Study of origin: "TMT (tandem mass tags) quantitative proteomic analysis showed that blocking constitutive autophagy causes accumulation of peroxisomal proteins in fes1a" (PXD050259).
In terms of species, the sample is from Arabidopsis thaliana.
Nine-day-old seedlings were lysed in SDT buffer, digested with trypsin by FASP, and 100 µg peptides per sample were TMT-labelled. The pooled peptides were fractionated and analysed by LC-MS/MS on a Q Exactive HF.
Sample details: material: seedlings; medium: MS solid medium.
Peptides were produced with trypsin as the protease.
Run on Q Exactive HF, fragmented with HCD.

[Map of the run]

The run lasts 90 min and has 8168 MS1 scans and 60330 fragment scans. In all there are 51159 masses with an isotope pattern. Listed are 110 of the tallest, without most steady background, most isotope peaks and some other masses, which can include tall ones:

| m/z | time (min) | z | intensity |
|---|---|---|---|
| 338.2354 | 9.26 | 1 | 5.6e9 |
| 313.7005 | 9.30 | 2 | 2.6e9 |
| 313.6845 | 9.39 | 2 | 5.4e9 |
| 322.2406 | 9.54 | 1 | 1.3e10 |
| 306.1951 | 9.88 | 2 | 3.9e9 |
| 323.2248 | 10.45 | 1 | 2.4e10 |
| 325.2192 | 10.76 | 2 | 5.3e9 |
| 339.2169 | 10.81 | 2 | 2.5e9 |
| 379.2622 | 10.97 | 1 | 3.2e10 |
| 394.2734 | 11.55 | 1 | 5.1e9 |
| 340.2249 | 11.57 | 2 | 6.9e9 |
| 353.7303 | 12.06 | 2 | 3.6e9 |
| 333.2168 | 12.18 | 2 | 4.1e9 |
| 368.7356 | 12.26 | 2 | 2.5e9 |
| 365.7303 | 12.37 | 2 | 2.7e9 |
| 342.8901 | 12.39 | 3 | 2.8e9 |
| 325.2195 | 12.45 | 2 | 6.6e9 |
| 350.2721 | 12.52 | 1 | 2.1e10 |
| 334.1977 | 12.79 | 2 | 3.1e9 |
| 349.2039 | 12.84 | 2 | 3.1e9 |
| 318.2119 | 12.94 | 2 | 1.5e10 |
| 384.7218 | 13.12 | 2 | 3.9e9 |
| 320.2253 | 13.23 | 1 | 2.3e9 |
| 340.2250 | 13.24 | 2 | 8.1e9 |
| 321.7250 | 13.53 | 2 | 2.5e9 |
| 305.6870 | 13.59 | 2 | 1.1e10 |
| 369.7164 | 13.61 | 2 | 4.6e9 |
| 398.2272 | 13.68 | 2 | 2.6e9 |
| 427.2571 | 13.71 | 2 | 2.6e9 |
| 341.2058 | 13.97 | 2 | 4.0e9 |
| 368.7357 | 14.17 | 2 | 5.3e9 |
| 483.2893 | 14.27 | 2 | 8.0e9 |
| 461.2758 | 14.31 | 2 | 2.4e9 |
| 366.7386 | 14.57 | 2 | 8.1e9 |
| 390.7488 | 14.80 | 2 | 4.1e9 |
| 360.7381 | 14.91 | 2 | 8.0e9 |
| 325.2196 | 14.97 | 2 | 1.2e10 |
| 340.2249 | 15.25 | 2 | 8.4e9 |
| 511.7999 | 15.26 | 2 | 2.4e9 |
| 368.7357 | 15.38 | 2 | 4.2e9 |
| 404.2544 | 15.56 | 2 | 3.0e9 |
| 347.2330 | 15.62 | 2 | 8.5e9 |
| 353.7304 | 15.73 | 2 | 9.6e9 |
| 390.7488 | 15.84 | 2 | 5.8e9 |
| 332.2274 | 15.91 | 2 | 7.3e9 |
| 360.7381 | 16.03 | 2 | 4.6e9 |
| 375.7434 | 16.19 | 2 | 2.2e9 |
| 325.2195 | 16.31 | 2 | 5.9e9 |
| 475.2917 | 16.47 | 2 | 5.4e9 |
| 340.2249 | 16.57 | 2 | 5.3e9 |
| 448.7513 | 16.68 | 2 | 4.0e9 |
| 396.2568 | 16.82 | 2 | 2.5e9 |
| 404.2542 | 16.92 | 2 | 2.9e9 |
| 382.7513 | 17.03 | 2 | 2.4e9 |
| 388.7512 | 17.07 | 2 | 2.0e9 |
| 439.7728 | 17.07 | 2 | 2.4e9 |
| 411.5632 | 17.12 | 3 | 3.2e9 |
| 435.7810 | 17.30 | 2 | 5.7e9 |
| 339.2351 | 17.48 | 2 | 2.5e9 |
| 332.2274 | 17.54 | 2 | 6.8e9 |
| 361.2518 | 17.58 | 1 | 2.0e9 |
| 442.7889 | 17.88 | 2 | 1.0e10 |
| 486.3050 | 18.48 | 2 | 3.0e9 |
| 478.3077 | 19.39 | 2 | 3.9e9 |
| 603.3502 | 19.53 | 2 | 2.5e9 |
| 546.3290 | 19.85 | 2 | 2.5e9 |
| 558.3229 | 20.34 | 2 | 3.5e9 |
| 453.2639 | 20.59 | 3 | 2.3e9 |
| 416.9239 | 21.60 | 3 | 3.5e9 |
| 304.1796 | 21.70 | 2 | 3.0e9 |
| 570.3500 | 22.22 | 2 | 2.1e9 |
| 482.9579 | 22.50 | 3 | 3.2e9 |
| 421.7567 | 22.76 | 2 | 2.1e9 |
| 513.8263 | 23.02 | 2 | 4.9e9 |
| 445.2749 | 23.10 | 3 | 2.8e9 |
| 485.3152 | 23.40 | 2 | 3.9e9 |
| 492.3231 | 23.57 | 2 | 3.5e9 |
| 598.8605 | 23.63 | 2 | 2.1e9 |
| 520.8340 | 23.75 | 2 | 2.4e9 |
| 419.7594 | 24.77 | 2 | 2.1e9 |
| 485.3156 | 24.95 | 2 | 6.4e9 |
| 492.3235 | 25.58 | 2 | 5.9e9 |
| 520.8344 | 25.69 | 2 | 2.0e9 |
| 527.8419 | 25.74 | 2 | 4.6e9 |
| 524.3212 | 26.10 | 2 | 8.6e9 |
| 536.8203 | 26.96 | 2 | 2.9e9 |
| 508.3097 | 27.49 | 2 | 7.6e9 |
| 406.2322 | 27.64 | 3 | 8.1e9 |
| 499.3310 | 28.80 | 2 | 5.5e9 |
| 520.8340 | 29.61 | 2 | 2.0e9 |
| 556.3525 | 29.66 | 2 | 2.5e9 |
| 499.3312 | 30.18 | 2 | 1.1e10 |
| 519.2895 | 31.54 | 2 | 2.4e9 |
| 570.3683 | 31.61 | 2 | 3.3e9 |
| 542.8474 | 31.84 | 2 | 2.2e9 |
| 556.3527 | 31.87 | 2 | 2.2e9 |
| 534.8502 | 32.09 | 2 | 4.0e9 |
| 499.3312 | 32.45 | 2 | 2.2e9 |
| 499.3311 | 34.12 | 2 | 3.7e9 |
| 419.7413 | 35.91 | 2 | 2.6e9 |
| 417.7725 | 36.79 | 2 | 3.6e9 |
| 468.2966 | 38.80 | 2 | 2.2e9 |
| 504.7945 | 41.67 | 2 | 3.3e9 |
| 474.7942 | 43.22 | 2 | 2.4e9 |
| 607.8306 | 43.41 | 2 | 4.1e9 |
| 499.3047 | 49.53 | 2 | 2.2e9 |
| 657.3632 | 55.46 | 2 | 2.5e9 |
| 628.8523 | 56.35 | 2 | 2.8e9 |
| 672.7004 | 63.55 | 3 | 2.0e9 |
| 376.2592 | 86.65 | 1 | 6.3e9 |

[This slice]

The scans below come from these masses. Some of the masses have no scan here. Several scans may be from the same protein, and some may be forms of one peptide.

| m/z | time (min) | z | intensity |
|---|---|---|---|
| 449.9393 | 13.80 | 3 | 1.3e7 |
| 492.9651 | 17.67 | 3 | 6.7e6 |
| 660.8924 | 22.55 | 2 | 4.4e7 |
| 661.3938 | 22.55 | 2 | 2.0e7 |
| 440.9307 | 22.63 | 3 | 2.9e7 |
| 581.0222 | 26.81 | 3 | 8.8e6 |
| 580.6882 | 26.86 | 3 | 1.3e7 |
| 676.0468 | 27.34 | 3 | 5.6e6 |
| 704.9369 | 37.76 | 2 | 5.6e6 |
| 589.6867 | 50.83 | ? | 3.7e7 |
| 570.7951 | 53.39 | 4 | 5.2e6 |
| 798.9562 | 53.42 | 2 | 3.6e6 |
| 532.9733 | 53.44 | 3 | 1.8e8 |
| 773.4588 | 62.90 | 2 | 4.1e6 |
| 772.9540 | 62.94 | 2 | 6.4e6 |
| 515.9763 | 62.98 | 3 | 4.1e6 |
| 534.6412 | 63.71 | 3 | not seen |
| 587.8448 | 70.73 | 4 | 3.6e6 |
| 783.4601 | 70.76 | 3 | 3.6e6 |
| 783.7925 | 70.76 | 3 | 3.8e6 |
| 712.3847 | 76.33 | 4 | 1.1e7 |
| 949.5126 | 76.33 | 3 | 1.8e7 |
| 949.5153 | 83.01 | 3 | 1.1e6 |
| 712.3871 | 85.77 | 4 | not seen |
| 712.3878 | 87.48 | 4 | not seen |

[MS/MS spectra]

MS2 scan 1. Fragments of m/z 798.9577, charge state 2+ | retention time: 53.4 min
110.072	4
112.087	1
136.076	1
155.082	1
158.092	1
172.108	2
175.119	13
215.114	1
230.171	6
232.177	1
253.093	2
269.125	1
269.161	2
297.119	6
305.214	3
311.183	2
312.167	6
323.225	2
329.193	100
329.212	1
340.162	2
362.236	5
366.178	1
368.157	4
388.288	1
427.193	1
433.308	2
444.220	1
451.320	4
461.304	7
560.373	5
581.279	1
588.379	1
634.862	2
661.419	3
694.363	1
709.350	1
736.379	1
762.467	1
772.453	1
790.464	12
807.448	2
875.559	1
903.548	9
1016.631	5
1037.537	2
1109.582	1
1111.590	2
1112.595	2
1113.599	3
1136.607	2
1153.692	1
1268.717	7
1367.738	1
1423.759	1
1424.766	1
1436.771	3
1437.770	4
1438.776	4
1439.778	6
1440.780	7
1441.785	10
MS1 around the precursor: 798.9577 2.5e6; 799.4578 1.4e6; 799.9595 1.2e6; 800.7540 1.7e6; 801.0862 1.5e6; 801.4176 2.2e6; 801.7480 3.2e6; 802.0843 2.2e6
Candidate sequences:
* (+304.21)-GVVTEIIHDPGR - very high, 99%
Protein: Large ribosomal subunit protein uL2z (RPL8A, P46286) (or a close relative)
Peak labels: y3 at 329.193; y1 at 175.119; b5 at 790.464; b6 at 903.548; b9 at 1268.717; b2 at 461.304; y3-NH3 at 312.167; b3 at 560.373; b7 at 1016.631; b1 at 362.236; Imm-H at 110.072; intact tag at 305.214; b4 at 661.419; a2 at 433.308; y7 at 807.448; internal-HD at 253.093; y3-H2O at 311.183; b9^2+ at 634.862; y9 at 1037.537; y10 at 1136.607; internal-PG at 155.082; y4 at 444.220; b5-H2O at 772.453; y1-NH3 at 158.092; y4-NH3 at 427.193; a5 at 762.467; y5 at 581.279; internal-IHD at 366.178; y6 at 694.363; y2-NH3 at 215.114; b8 at 1153.692; Imm-R-NH3 at 112.087

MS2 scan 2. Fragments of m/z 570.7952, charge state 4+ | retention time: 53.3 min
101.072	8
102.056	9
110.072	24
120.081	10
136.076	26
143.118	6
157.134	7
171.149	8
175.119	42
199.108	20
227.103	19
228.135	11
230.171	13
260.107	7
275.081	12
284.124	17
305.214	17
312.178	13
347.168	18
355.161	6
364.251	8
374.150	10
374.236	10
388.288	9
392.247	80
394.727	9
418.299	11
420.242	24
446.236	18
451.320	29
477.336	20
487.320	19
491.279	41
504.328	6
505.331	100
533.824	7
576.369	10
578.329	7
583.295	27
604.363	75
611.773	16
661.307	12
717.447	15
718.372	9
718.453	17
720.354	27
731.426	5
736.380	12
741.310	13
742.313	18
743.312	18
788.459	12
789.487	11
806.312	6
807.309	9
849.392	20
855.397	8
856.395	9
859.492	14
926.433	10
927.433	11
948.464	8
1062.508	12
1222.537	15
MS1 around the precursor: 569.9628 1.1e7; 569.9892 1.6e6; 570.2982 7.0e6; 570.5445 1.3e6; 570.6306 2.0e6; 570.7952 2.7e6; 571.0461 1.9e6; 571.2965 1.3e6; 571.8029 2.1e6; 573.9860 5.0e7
Candidate sequences:
* (+304.21)-SIPEGAVVC(+57.02)NVEHHVGDR isolated at M+1 - very high, 99%
Protein: Large ribosomal subunit protein uL2z (RPL8A, P46286)
Peak labels: b2 at 505.331; b1 at 392.247; y1 at 175.119; y6 at 720.354; y5 at 583.295; Imm-H at 110.072; internal-PE-CO at 199.108; y7 at 849.392; a2 at 477.336; b2-H2O at 487.320; internal-PE at 227.103; y3 at 347.168; y4 at 446.236; internal-PEG at 284.124; intact tag at 305.214; y10^2+ at 611.773; y10 at 1222.537; b6 at 859.492; y9 at 1062.508; y11^2+ at 661.307; internal-C(+57.02)N at 275.081; internal-GAV at 228.135; internal-VC(+57.02)N at 374.150; Imm-E at 102.056; y8 at 948.464; a1 at 364.251; internal-VC(+57.02) at 260.107; internal-PEGA at 355.161; b4 at 731.426

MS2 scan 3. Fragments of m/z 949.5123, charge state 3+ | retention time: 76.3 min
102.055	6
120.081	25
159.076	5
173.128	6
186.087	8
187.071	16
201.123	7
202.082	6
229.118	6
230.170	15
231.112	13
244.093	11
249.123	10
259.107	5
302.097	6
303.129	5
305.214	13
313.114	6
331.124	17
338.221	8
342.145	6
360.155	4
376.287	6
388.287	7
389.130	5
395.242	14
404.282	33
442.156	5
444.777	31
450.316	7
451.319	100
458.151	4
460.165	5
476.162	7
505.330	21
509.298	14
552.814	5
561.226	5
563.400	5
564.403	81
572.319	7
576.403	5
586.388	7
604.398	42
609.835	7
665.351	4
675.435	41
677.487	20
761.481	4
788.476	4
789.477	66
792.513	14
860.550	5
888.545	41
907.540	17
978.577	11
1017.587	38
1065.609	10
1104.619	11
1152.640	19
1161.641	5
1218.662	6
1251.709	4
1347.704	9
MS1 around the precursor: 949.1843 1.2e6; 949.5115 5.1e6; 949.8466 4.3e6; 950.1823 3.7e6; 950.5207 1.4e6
Candidate sequences:
* (+304.21)-VTVANVESGGEFTVSSADDILK(+304.21) - very high, 99%
Protein: Peroxiredoxin-2B (PRXIIB, Q9XEX2)
Peak labels: y1 at 451.319; y2 at 564.403; b5 at 789.477; b3 at 604.398; b6 at 888.545; b4 at 675.435; b7 at 1017.587; b1 at 404.282; Imm-F at 120.081; b2 at 505.330; y3 at 677.487; y8 at 1152.640; y5 at 907.540; internal-ESGG at 331.124; internal-GE at 187.071; y4 at 792.513; internal-FT-H2O at 231.112; intact tag at 305.214; b8 at 1104.619; internal-GGE at 244.093; y6 at 978.577; y7 at 1065.609; internal-FT at 249.123; b11 at 1347.704; internal-AN at 186.087; internal-TV at 201.123; b3-H2O at 586.388; Imm-E at 102.055; b10 at 1218.662; internal-SGG at 202.082; internal-TV-CO at 173.128; a1 at 376.287; internal-VE at 229.118; internal-ADD at 302.097; b9 at 1161.641; internal-SADD at 389.130; a3 at 576.403; a6 at 860.550; internal-SA at 159.076; y9 at 1251.709; a5 at 761.481

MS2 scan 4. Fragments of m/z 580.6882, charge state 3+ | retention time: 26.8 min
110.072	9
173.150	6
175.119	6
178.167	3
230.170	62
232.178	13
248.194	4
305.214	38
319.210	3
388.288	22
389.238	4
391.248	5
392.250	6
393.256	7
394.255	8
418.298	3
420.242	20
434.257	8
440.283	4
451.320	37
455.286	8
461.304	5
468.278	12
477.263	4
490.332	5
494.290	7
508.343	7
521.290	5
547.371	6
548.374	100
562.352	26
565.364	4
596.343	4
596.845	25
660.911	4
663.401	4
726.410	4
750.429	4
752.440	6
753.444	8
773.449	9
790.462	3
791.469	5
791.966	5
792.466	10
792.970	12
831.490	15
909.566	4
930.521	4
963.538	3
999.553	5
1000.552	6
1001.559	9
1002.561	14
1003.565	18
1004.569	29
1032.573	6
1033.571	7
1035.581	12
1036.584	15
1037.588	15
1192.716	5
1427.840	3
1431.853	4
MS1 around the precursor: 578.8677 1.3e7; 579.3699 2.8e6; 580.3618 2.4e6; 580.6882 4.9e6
Candidate sequences:
* (+304.21)-DGK(+304.21)PADPK(+304.21) - very high, 99%
Protein: Clathrin light chain 1 (At2g20760, Q9SKU1)
Peak labels: y2 at 548.374; intact tag at 305.214; y1 at 451.320; b6^2+ at 596.845; b1 at 420.242; y5 at 831.490; b3^2+ at 455.286; a1 at 392.250; b2 at 477.263; y3 at 663.401; y7^2+ at 660.911; b3 at 909.566

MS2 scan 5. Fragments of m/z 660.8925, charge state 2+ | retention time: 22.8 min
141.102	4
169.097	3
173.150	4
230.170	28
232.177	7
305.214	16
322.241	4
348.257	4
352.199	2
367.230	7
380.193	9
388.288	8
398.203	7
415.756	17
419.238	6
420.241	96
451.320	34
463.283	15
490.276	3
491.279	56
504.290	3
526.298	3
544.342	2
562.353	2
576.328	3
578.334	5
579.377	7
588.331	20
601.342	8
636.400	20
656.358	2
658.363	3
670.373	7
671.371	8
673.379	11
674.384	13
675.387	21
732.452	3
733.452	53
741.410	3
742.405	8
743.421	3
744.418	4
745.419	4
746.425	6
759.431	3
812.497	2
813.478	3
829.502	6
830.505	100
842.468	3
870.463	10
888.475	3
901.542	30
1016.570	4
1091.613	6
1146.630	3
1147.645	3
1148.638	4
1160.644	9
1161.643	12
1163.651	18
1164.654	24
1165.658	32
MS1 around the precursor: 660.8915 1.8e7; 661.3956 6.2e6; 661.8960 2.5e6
Candidate sequences:
* (+304.21)-DAPPGQK(+304.21) - very high, 99%
Protein: Large ribosomal subunit protein uL2z (RPL8A, P46286)
Peak labels: y5 at 830.505; b1 at 420.241; b2 at 491.279; y4 at 733.452; y1 at 451.320; y6 at 901.542; b3 at 588.331; y3 at 636.400; y5^2+ at 415.756; intact tag at 305.214; a2 at 463.283; b6 at 870.463; internal-PPGQ at 380.193; b5 at 742.405; y2 at 579.377; y4^2+ at 367.230; internal-AP-CO at 141.102; internal-AP at 169.097; y5-NH3 at 813.478; a6 at 842.468; y2-NH3 at 562.353

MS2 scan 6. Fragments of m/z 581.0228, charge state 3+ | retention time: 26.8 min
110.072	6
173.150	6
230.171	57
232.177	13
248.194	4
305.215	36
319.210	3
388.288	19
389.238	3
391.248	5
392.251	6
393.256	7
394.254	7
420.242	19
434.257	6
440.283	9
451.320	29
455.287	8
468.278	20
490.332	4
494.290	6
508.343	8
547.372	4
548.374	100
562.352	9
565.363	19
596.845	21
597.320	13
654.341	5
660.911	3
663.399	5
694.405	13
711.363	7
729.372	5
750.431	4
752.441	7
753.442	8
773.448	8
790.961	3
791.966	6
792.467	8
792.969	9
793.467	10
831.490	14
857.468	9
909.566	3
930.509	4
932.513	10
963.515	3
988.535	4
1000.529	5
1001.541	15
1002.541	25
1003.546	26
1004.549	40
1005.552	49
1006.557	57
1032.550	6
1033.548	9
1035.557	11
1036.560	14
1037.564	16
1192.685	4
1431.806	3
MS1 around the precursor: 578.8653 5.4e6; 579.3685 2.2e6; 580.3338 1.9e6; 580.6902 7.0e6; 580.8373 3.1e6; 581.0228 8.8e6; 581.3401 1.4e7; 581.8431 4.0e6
Candidate sequences:
* (+304.21)-DGK(+304.21)PADPK(+304.21) isolated at M+1 - high, 95%
Protein: Clathrin light chain 1 (At2g20760, Q9SKU1)
Peak labels: y2 at 548.374; intact tag at 305.215; y1 at 451.320; b6^2+ at 596.845; b1 at 420.242; y5 at 831.490; b3^2+ at 455.287; a1 at 392.251; y3 at 663.399; b6 at 1192.685; y7^2+ at 660.911; b3 at 909.566

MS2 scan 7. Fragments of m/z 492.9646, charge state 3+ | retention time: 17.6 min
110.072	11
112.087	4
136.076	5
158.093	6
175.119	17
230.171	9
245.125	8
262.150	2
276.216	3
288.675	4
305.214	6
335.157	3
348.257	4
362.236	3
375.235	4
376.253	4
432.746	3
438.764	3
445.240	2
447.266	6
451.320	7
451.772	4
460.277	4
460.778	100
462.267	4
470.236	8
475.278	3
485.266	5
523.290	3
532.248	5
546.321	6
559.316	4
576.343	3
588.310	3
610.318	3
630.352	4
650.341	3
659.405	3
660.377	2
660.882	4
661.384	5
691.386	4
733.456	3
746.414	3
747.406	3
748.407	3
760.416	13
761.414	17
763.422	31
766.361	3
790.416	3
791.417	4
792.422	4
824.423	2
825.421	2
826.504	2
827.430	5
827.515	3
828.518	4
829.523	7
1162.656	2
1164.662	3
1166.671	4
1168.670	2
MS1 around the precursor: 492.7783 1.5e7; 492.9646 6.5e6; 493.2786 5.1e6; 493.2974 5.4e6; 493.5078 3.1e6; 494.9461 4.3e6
Against scan 5, this peptide measures about 156.10 Da heavier. The peaks in common include scan 5's y1 and y4. Moved by the same mass: that scan's b1 to 576.343 (b2 here).
Candidate sequences:
* (+304.21)-RDAPPGQK(+304.21) - high, 90%
Protein: Large ribosomal subunit protein uL2z (RPL8A, P46286)
Peak labels: y1 at 451.320; intact tag at 305.214; b2^2+ at 288.675; b3-NH3 at 630.352; b2-NH3 at 559.316; Imm-R-NH3 at 112.087; b2 at 576.343; y4 at 733.456

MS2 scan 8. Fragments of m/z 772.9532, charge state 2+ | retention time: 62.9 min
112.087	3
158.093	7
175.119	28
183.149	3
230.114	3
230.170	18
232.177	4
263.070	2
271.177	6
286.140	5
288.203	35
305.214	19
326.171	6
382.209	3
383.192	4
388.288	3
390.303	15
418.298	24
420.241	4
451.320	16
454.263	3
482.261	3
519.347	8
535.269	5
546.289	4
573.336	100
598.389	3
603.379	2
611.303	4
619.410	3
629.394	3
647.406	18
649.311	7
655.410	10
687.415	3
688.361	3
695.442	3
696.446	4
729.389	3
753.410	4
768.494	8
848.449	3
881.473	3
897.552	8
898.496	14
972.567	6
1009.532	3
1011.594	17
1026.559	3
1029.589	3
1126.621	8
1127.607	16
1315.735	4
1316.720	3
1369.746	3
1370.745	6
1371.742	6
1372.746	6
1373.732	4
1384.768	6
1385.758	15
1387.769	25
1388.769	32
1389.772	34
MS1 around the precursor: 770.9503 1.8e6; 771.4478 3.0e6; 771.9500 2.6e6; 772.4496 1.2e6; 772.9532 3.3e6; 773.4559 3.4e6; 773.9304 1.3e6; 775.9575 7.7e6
Candidate sequences:
* (+304.21)-ITQPLDGVEIR - very high, 99%
Protein: Transmembrane protein (Q8LDU3)
Peak labels: y5 at 573.336; y2 at 288.203; y1 at 175.119; b1 at 418.298; intact tag at 305.214; b3 at 647.406; y10 at 1127.607; a1 at 390.303; y8 at 898.496; b2 at 519.347; y1-NH3 at 158.093; internal-PLD at 326.171; b6 at 972.567; y2-NH3 at 271.177; internal-LDG at 286.140; internal-PLDGVE at 611.303; internal-PLDG at 383.192; y8-NH3 at 881.473; y6 at 688.361; b3-H2O at 629.394; a3 at 619.410; b7 at 1029.589; y9-NH3 at 1009.532; Imm-R-NH3 at 112.087; internal-PLDGV at 482.261; y9 at 1026.559; internal-TQ at 230.114
Further peaks fit a co-eluting peptide: (+304.21)-DDNPIGATLIGR, charge 2, m/z 773.43; its peaks: b2 at 535.269; b3 at 649.311; y7 at 687.415; y9 at 897.552; y10 at 1011.594; y11 at 1126.621; b11 at 1371.742

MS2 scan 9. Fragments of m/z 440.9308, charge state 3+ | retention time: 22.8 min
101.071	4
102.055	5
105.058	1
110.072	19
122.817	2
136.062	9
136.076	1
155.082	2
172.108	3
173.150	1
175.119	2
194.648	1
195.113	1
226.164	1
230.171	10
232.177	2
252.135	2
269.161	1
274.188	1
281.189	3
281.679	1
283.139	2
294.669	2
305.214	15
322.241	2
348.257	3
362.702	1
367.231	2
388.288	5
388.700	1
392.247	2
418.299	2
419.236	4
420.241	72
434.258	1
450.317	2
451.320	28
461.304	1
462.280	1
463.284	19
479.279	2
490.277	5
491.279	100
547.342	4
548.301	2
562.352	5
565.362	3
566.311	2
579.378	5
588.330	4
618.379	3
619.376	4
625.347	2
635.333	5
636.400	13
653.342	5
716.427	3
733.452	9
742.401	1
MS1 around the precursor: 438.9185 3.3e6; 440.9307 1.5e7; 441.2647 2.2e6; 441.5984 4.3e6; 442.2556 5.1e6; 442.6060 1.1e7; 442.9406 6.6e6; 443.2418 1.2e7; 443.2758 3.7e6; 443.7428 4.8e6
The same neutral mass as scan 5, in a different charge state and at about the same time. The peaks in common include scan 5's b2, b3, b5, y1, y2, y3, y4 and y4^2+.
Candidate sequences:
* (+304.21)-DAPPGQK(+304.21) - very high, 99%
Protein: Large ribosomal subunit protein uL2z (RPL8A, P46286)
Peak labels: b2 at 491.279; b1 at 420.241; y1 at 451.320; a2 at 463.284; intact tag at 305.214; y3 at 636.400; y4 at 733.452; y2 at 579.378; y2-NH3 at 562.352; Imm-Q at 101.071; y3-NH3 at 619.376; b3 at 588.330; y4-NH3 at 716.427; internal-PGQ at 283.139; internal-PG at 155.082; a1 at 392.247; internal-PPG at 252.135; y4^2+ at 367.231; b5 at 742.401; y2-NH3^2+ at 281.679; y1^2+ at 226.164; internal-PP at 195.113

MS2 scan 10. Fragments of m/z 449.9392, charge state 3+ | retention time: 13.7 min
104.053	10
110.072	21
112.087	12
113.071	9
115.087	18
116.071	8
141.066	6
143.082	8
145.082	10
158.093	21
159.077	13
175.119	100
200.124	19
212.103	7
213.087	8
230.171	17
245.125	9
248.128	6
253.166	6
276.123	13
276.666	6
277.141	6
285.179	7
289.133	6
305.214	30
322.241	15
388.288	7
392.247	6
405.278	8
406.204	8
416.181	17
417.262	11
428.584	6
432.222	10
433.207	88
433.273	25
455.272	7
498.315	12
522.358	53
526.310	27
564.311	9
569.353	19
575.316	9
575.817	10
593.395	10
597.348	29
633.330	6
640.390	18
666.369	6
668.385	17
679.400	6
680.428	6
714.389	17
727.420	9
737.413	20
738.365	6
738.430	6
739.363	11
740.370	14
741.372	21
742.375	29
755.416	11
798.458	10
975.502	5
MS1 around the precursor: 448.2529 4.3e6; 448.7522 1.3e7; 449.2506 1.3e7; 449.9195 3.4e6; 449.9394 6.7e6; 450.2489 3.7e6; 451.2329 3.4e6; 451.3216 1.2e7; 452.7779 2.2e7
Candidate sequences:
* LRGQAAASAAK(+304.21) - very high, 99%
Protein: Large ribosomal subunit protein uL2z (RPL8A, P46286)
Peak labels: y2 at 522.358; intact tag at 305.214; b6 at 597.348; b5 at 526.310; b8-H2O at 737.413; a6 at 569.353; a7 at 640.390; b7 at 668.385; a5 at 498.315; Imm-R-NH3 at 112.087; b8 at 755.416; y3 at 593.395; a8 at 727.420; b4 at 455.272; b2-NH3 at 253.166; y4 at 680.428

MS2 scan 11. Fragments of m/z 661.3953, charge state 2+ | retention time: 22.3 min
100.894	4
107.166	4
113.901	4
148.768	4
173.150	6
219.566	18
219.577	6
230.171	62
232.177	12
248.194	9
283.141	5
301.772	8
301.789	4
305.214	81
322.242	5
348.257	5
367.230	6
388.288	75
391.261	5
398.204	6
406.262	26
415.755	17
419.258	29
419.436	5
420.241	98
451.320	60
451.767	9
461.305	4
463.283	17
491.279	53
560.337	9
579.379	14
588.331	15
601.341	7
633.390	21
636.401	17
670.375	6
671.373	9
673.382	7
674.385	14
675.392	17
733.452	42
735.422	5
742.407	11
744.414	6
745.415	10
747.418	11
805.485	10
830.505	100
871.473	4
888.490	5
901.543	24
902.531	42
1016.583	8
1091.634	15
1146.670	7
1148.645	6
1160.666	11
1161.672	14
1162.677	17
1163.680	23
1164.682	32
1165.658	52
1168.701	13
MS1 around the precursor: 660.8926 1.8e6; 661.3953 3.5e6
Candidate sequences:
* (+304.21)-DAPPGQK(+304.21) isolated at M+1 - very high, 99%
Protein: Large ribosomal subunit protein uL2z (RPL8A, P46286)
Peak labels: y5 at 830.505; b1 at 420.241; intact tag at 305.214; y1 at 451.320; b2 at 491.279; y4 at 733.452; y6 at 901.543; y3 at 636.401; a2 at 463.283; y5^2+ at 415.755; b3 at 588.331; y2 at 579.379; b5 at 742.407; a3 at 560.337; y4^2+ at 367.230; internal-PGQ at 283.141

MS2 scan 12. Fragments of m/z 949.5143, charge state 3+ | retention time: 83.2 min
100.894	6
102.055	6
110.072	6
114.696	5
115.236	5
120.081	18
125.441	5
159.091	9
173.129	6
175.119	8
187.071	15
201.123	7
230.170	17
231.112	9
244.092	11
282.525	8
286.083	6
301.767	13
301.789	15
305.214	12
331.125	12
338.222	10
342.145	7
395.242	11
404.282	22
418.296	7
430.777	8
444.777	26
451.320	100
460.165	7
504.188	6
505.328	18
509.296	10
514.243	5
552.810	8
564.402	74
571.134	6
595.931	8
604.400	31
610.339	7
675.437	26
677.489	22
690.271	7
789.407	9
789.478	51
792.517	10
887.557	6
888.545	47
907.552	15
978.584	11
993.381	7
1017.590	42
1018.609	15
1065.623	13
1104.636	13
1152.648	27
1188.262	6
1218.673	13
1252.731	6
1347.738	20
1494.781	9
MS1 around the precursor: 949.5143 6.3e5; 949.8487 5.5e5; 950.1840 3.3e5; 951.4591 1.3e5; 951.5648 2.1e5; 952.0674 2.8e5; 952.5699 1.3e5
Same precursor as scan 3, but 7 min later. Recurring here: scan 3's y1, y2, y3, y4, y5, y6, y7 and y8.
Candidate sequences:
* (+304.21)-VTVANVESGGEFTVSSADDILK(+304.21) - very high, 99%
Protein: Peroxiredoxin-2B (PRXIIB, Q9XEX2)
Peak labels: y1 at 451.320; y2 at 564.402; b5 at 789.478; b6 at 888.545; b7 at 1017.590; b3 at 604.400; y8 at 1152.648; b4 at 675.437; y3 at 677.489; b1 at 404.282; Imm-F at 120.081; b2 at 505.328; internal-GE at 187.071; y5 at 907.552; b8 at 1104.636; b10 at 1218.673; y7 at 1065.623; internal-ESGG at 331.125; intact tag at 305.214; y6 at 978.584; internal-GGE at 244.092; y4 at 792.517; b12 at 1494.781; internal-TV at 201.123; internal-TV-CO at 173.129; Imm-E at 102.055

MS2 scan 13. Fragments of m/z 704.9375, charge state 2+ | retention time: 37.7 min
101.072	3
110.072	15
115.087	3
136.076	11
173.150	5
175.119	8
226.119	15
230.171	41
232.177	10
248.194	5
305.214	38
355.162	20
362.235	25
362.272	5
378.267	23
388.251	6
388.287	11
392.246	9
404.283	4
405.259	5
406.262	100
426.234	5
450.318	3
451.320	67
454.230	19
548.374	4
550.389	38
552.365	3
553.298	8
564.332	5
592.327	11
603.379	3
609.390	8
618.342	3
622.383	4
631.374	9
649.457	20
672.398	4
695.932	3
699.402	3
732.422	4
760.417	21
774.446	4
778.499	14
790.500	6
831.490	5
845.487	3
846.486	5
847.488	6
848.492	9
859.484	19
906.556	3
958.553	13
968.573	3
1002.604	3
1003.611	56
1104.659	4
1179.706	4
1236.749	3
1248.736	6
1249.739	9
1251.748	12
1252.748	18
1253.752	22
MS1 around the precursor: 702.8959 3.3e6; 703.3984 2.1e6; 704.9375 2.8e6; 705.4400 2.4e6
Candidate sequences:
* (+304.21)-TPQEVVK(+304.21) - very high, 99%
Protein: hypothetical protein (At5g18940, A0A178UE06)
Peak labels: b1 at 406.262; y1 at 451.320; y6 at 1003.611; intact tag at 305.214; y2 at 550.389; a1 at 378.267; b4 at 760.417; y3 at 649.457; internal-PQE at 355.162; b5 at 859.484; internal-PQEV at 454.230; internal-PQ at 226.119; y4 at 778.499; b6 at 958.553; b3 at 631.374; internal-PQEVV at 553.298; a5 at 831.490; a4 at 732.422; a3 at 603.379; y5 at 906.556; Imm-Q at 101.072; prec-H2O^2+ at 695.932

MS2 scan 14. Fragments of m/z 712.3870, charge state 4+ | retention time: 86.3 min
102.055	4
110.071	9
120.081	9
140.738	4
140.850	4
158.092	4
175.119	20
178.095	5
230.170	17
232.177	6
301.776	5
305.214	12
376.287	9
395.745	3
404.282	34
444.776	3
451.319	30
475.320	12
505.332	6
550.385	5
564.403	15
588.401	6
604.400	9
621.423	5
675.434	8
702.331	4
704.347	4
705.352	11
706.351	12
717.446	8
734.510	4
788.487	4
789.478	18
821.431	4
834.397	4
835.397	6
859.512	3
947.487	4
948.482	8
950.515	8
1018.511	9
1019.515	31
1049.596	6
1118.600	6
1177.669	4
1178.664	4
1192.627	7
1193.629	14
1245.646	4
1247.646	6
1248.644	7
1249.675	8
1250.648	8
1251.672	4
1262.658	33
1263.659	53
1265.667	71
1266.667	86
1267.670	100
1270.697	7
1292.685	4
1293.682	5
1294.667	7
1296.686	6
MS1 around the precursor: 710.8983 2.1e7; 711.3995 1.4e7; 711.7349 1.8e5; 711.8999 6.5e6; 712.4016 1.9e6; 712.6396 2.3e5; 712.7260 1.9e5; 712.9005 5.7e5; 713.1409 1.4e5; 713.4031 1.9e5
The same neutral mass as scan 12, in a different charge state, but 3 min later. Shared peaks include scan 12's b1, b2, b3, b4, b5, y1 and y2.
Candidate sequences:
* (+304.21)-VTVANVESGGEFTVSSADDILK(+304.21) - high, 90%
Protein: Peroxiredoxin-2B (PRXIIB, Q9XEX2)
Peak labels: b1 at 404.282; y1 at 451.319; b5 at 789.478; y2 at 564.403; intact tag at 305.214; a1 at 376.287; Imm-F at 120.081; b3 at 604.400; b4 at 675.434; b2 at 505.332; Imm-E at 102.055
Further peaks fit a co-eluting peptide: (+304.21)-VALEAC(+57.02)VQAR, charge 2, m/z 710.90; its peaks: y1 at 175.119; b2 at 475.320; b3 at 588.401; y6 at 704.347; b4 at 717.446; b5 at 788.487

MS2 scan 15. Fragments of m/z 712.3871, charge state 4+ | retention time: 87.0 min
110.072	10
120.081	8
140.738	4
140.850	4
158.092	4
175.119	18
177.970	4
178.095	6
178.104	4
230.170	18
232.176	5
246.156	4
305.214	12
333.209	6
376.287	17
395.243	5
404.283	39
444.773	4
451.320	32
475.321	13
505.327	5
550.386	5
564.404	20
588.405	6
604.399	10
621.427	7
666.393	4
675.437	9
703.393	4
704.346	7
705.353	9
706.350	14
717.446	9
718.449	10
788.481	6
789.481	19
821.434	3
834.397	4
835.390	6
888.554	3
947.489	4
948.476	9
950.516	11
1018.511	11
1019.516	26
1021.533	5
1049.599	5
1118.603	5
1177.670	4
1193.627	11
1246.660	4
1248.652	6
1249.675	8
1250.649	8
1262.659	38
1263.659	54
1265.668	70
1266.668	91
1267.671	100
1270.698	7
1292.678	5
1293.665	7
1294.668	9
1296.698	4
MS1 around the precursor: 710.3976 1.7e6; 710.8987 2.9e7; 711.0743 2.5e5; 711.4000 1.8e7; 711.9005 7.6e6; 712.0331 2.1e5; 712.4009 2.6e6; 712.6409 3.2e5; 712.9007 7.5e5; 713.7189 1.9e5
The same precursor as scan 14. The peaks in common include that scan's b1, b2, b3, b4, b5, y1 and y2.
Candidate sequences:
* (+304.21)-VTVANVESGGEFTVSSADDILK(+304.21) - high, 90%
Protein: Peroxiredoxin-2B (PRXIIB, Q9XEX2)
Peak labels: b1 at 404.283; y1 at 451.320; y2 at 564.404; b5 at 789.481; a1 at 376.287; intact tag at 305.214; b3 at 604.399; b4 at 675.437; Imm-F at 120.081; b2 at 505.327; b6 at 888.554
Further peaks fit a co-eluting peptide: (+304.21)-VALEAC(+57.02)VQAR, charge 2, m/z 710.90; its peaks: y1 at 175.119; y2 at 246.156; b2 at 475.321; b3 at 588.405; y6 at 704.346; b4 at 717.446; b5 at 788.481

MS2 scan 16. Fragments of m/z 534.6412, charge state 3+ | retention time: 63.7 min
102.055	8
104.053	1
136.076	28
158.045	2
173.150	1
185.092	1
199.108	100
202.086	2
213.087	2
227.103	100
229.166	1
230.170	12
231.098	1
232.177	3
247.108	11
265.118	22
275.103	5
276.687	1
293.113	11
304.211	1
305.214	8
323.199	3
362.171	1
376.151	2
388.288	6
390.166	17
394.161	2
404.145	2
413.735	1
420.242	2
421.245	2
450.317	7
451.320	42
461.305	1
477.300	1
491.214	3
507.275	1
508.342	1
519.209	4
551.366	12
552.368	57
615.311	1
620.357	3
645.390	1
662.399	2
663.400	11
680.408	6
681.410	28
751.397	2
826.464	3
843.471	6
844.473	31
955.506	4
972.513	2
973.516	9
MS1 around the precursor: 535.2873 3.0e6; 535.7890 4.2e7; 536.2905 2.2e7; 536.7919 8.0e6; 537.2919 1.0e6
Candidate sequences:
* (+304.21)-DSLMALDTK(+304.21) - very high, 98%
Protein: hypothetical protein (At5g18940, A0A178UE06)
Peak labels: y2 at 552.368; y1 at 451.320; intact tag at 305.214; b3 at 620.357; b1 at 420.242; b4 at 751.397; Imm-M at 104.053; b2 at 507.275; y2^2+ at 276.687

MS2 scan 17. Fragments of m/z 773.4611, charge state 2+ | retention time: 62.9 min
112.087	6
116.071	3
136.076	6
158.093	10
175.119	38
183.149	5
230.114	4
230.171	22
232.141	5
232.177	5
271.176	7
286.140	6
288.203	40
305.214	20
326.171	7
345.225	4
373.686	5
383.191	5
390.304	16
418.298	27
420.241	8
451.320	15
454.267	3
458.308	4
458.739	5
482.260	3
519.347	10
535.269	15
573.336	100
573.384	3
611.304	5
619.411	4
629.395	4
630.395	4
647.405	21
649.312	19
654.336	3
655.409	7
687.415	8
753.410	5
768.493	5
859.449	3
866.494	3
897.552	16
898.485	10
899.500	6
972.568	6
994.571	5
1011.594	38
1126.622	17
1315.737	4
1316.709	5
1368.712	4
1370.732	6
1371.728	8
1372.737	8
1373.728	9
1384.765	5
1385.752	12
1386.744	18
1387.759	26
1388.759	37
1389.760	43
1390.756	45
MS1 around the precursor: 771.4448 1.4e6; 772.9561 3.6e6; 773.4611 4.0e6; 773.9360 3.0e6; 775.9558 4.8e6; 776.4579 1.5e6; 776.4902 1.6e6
Candidate sequences:
* (+304.21)-ITQPLDGVEIR isolated at M+1 - high, 90%
Protein: Transmembrane protein (Q8LDU3)
Peak labels: y5 at 573.336; y2 at 288.203; y1 at 175.119; b1 at 418.298; b3 at 647.405; intact tag at 305.214; a1 at 390.304; b2 at 519.347; y1-NH3 at 158.093; internal-PLD at 326.171; y2-NH3 at 271.176; b6 at 972.568; Imm-R-NH3 at 112.087; internal-LDG at 286.140; internal-PLDGVE at 611.304; internal-PLDG at 383.191; b3-H2O iso1 at 630.395; b3-H2O at 629.395; a3 at 619.411; internal-PLDGV at 482.260

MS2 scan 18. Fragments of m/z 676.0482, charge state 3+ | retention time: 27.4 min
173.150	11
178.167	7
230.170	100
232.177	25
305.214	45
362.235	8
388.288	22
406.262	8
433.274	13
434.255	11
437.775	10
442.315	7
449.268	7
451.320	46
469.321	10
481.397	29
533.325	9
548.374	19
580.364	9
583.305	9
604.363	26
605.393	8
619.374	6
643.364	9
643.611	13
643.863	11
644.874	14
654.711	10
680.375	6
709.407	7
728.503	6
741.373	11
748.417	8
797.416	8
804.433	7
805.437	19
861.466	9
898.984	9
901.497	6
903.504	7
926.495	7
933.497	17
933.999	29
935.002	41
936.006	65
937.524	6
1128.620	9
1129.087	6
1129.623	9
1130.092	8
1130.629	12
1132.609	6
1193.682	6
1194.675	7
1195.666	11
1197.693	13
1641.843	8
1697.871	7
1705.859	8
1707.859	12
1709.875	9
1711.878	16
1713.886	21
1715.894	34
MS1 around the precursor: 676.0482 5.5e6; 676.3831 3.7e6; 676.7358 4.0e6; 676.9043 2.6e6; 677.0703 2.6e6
Candidate sequences:
* (+304.21)-GSYEGSK(+304.21)EEK(+304.21) - high, 90%
Protein: Transmembrane 9 superfamily member 7 (TMN7, Q9LIC2)
Peak labels: y1 at 451.320; intact tag at 305.214; b4 at 741.373; y2 at 580.364; b1 at 362.235; y3 at 709.407; b2 at 449.268

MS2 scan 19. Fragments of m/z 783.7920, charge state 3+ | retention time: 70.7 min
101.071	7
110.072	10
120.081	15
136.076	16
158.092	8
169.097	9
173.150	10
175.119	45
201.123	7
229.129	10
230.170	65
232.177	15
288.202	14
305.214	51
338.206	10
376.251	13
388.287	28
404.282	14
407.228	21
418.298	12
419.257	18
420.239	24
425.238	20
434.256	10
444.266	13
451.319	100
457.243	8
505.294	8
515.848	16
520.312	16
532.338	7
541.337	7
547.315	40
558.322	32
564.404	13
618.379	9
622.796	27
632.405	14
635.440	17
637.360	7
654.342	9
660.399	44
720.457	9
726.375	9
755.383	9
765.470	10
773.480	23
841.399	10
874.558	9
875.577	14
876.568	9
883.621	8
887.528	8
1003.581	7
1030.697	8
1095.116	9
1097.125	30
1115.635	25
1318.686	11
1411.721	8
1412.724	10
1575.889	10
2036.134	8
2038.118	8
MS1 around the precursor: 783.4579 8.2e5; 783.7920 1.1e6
Candidate sequences:
* (+304.21)-NQIITEAEDFK(+304.21)K(+304.21) isolated at M+1 - very high, 99%
Protein: Clathrin light chain 1 (At2g20760, Q9SKU1)
Peak labels: y1 at 451.319; intact tag at 305.214; b3 at 660.399; b2 at 547.315; b4 at 773.480; b1 at 419.257; y3^2+ at 515.848; Imm-F at 120.081; a3 at 632.405; b9 at 1318.686; y8 at 1575.889; y2 at 883.621; y3 at 1030.697; b6 at 1003.581; Imm-Q at 101.071

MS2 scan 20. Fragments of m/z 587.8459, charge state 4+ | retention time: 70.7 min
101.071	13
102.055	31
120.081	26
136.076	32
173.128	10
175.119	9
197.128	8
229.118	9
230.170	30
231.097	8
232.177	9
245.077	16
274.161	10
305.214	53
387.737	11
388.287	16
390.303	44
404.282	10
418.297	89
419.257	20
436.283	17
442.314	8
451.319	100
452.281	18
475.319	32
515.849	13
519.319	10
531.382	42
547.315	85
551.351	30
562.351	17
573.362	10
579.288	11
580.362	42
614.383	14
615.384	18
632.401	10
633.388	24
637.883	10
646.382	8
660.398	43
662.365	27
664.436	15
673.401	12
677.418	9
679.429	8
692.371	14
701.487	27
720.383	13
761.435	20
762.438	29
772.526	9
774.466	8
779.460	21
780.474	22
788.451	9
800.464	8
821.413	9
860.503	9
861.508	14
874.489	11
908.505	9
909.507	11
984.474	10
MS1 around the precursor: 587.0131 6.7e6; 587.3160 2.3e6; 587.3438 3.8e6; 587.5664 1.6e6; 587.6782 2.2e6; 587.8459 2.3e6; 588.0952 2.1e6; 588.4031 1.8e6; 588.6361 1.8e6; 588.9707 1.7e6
Candidate sequences:
* (+304.21)-NQIITEAEDFK(+304.21)K(+304.21) - very high, 99%
Protein: Clathrin light chain 1 (At2g20760, Q9SKU1)
Peak labels: y1 at 451.319; b2 at 547.315; intact tag at 305.214; b3 at 660.398; Imm-E at 102.055; Imm-F at 120.081; b1 at 419.257; y3^2+ at 515.849; Imm-Q at 101.071; y6^2+ at 673.401; a3 at 632.401; y5^2+ at 637.883; a2 at 519.319; y4^2+ at 573.362; y8^2+ at 788.451; y2^2+ at 442.314
Further peaks fit a co-eluting peptide: (+304.21)-IGSAM(+15.99)YELFQER, charge 3, m/z 588.64; its peaks: y1 at 175.119; b2 at 475.319; b3 at 562.351; y4 at 579.288; b4 at 633.388; y5 at 692.371; y6 at 821.413; y7 at 984.474

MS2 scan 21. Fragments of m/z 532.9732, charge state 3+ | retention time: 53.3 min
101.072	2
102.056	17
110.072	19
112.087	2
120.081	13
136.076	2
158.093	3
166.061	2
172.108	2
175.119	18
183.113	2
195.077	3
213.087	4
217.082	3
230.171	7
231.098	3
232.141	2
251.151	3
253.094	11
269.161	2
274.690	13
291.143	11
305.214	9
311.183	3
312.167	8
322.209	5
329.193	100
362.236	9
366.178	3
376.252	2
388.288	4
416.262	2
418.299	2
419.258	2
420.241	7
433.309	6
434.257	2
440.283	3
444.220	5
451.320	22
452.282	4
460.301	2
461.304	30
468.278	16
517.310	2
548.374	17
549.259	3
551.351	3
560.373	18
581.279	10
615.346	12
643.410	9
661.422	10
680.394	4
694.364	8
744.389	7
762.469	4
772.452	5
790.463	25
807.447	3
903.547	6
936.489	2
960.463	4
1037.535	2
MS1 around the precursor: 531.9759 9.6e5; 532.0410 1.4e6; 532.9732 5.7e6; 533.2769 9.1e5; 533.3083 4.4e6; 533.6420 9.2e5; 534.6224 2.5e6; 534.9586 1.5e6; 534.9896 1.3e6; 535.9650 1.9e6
The same neutral mass as scan 1, at another charge and at about the same time. The peaks in common include that scan's b6, y1, y3, y4, y5, y6, y7 and y9.
Candidate sequences:
* (+304.21)-GVVTEIIHDPGR - very high, 99%
Protein: Large ribosomal subunit protein uL2z (RPL8A, P46286) (or a close relative)
Peak labels: y3 at 329.193; b2 at 461.304; b5 at 790.463; Imm-H at 110.072; y1 at 175.119; b3 at 560.373; Imm-E at 102.056; internal-HD at 253.094; y5^2+ at 291.143; y5 at 581.279; b4 at 661.422; intact tag at 305.214; b1 at 362.236; b4-H2O at 643.410; y6 at 694.364; y3-NH3 at 312.167; a2 at 433.309; b6 at 903.547; y4 at 444.220; b5-H2O at 772.452; a5 at 762.469; internal-DP at 213.087; internal-TE at 231.098; internal-IHD at 366.178; y7 at 807.447; y3-H2O at 311.183; internal-IH at 251.151; y1-NH3 at 158.093; y9 at 1037.535; Imm-R-NH3 at 112.087; y2 at 232.141; y8 at 936.489

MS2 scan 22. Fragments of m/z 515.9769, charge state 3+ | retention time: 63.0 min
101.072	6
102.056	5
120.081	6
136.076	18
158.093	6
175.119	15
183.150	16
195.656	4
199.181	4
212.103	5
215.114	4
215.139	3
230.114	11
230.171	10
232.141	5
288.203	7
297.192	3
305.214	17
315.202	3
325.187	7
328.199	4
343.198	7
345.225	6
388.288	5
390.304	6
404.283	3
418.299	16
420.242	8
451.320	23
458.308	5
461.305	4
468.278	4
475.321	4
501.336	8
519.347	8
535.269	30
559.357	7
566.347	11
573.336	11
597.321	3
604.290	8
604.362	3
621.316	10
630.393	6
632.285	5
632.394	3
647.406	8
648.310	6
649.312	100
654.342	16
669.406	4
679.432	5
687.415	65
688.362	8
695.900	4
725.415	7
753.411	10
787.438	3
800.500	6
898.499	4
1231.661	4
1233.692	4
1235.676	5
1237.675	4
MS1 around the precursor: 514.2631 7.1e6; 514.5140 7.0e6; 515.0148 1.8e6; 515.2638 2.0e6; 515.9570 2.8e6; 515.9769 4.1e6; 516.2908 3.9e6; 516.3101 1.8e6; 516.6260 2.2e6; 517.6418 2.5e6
Candidate sequences:
* (+304.21)-ITQPLDGVEIR isolated at M+1 - high, 90%
Protein: Transmembrane protein (Q8LDU3)
Peak labels: intact tag at 305.214; b1 at 418.299; y1 at 175.119; y5 at 573.336; b3 at 647.406; b2 at 519.347; y6 at 688.362; b2-H2O at 501.336; y2 at 288.203; Imm-Q at 101.072; a1 at 390.304; y1-NH3 at 158.093; Imm-E at 102.056; y8 at 898.499

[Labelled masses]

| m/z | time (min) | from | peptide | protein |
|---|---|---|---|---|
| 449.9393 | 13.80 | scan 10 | LRGQAAASAAK(+304.21) | RPL8A |
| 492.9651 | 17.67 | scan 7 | (+304.21)-RDAPPGQK(+304.21) | RPL8A |
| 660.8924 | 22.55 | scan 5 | (+304.21)-DAPPGQK(+304.21) | RPL8A |
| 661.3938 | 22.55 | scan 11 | (+304.21)-DAPPGQK(+304.21) isolated at M+1 | RPL8A |
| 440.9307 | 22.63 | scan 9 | (+304.21)-DAPPGQK(+304.21) | RPL8A |
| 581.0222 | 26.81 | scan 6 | (+304.21)-DGK(+304.21)PADPK(+304.21) isolated at M+1 | At2g20760 |
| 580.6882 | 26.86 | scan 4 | (+304.21)-DGK(+304.21)PADPK(+304.21) | At2g20760 |
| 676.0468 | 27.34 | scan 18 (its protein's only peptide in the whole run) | (+304.21)-GSYEGSK(+304.21)EEK(+304.21) | TMN7 (rests on one peptide) |
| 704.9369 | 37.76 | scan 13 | (+304.21)-TPQEVVK(+304.21) | hypothetical protein (A0A178UE06) |
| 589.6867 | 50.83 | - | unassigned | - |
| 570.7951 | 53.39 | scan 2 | (+304.21)-SIPEGAVVC(+57.02)NVEHHVGDR isolated at M+1 | RPL8A |
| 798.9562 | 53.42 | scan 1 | (+304.21)-GVVTEIIHDPGR | RPL8A (or a close relative) |
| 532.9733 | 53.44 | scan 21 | (+304.21)-GVVTEIIHDPGR | RPL8A (or a close relative) |
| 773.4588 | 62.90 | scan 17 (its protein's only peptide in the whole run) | (+304.21)-ITQPLDGVEIR isolated at M+1 | Transmembrane protein (Q8LDU3) (rests on one peptide) |
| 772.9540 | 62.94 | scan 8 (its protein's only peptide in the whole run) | (+304.21)-ITQPLDGVEIR | Transmembrane protein (Q8LDU3) (rests on one peptide) |
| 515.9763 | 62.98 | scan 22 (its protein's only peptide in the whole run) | (+304.21)-ITQPLDGVEIR isolated at M+1 | Transmembrane protein (Q8LDU3) (rests on one peptide) |
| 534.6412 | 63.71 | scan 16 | (+304.21)-DSLMALDTK(+304.21) | hypothetical protein (A0A178UE06) |
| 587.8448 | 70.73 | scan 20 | (+304.21)-NQIITEAEDFK(+304.21)K(+304.21) | At2g20760 |
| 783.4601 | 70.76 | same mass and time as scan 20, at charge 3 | (+304.21)-NQIITEAEDFK(+304.21)K(+304.21) | At2g20760 |
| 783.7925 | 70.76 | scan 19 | (+304.21)-NQIITEAEDFK(+304.21)K(+304.21) isolated at M+1 | At2g20760 |
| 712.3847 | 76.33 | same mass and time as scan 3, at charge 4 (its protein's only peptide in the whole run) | (+304.21)-VTVANVESGGEFTVSSADDILK(+304.21) | PRXIIB (rests on one peptide) |
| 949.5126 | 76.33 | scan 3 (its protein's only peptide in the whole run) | (+304.21)-VTVANVESGGEFTVSSADDILK(+304.21) | PRXIIB (rests on one peptide) |
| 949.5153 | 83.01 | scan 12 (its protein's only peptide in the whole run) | (+304.21)-VTVANVESGGEFTVSSADDILK(+304.21) | PRXIIB (rests on one peptide) |
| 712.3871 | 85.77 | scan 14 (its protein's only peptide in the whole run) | (+304.21)-VTVANVESGGEFTVSSADDILK(+304.21) | PRXIIB (rests on one peptide) |
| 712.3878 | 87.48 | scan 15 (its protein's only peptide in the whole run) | (+304.21)-VTVANVESGGEFTVSSADDILK(+304.21) | PRXIIB (rests on one peptide) |

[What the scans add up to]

- Scans 1, 2, 5, 7, 9, 10, 11 and 21: 5 peptides of Large ribosomal subunit protein uL2z (RPL8A, P46286). These scans cover residues 43-54, 106-123, 227-234 and 246-256 of its 258 residues. 1 of the peptides could also come from a close relative.
- Scans 4, 6, 19 and 20: 2 peptides of Clathrin light chain 1 (At2g20760, Q9SKU1). These scans cover residues 134-145 and 288-295 of its 338 residues.
- Scans 13 and 16: 2 peptides of hypothetical protein (At5g18940, A0A178UE06). These scans cover residues 13-19 and 23-31 of its 345 residues.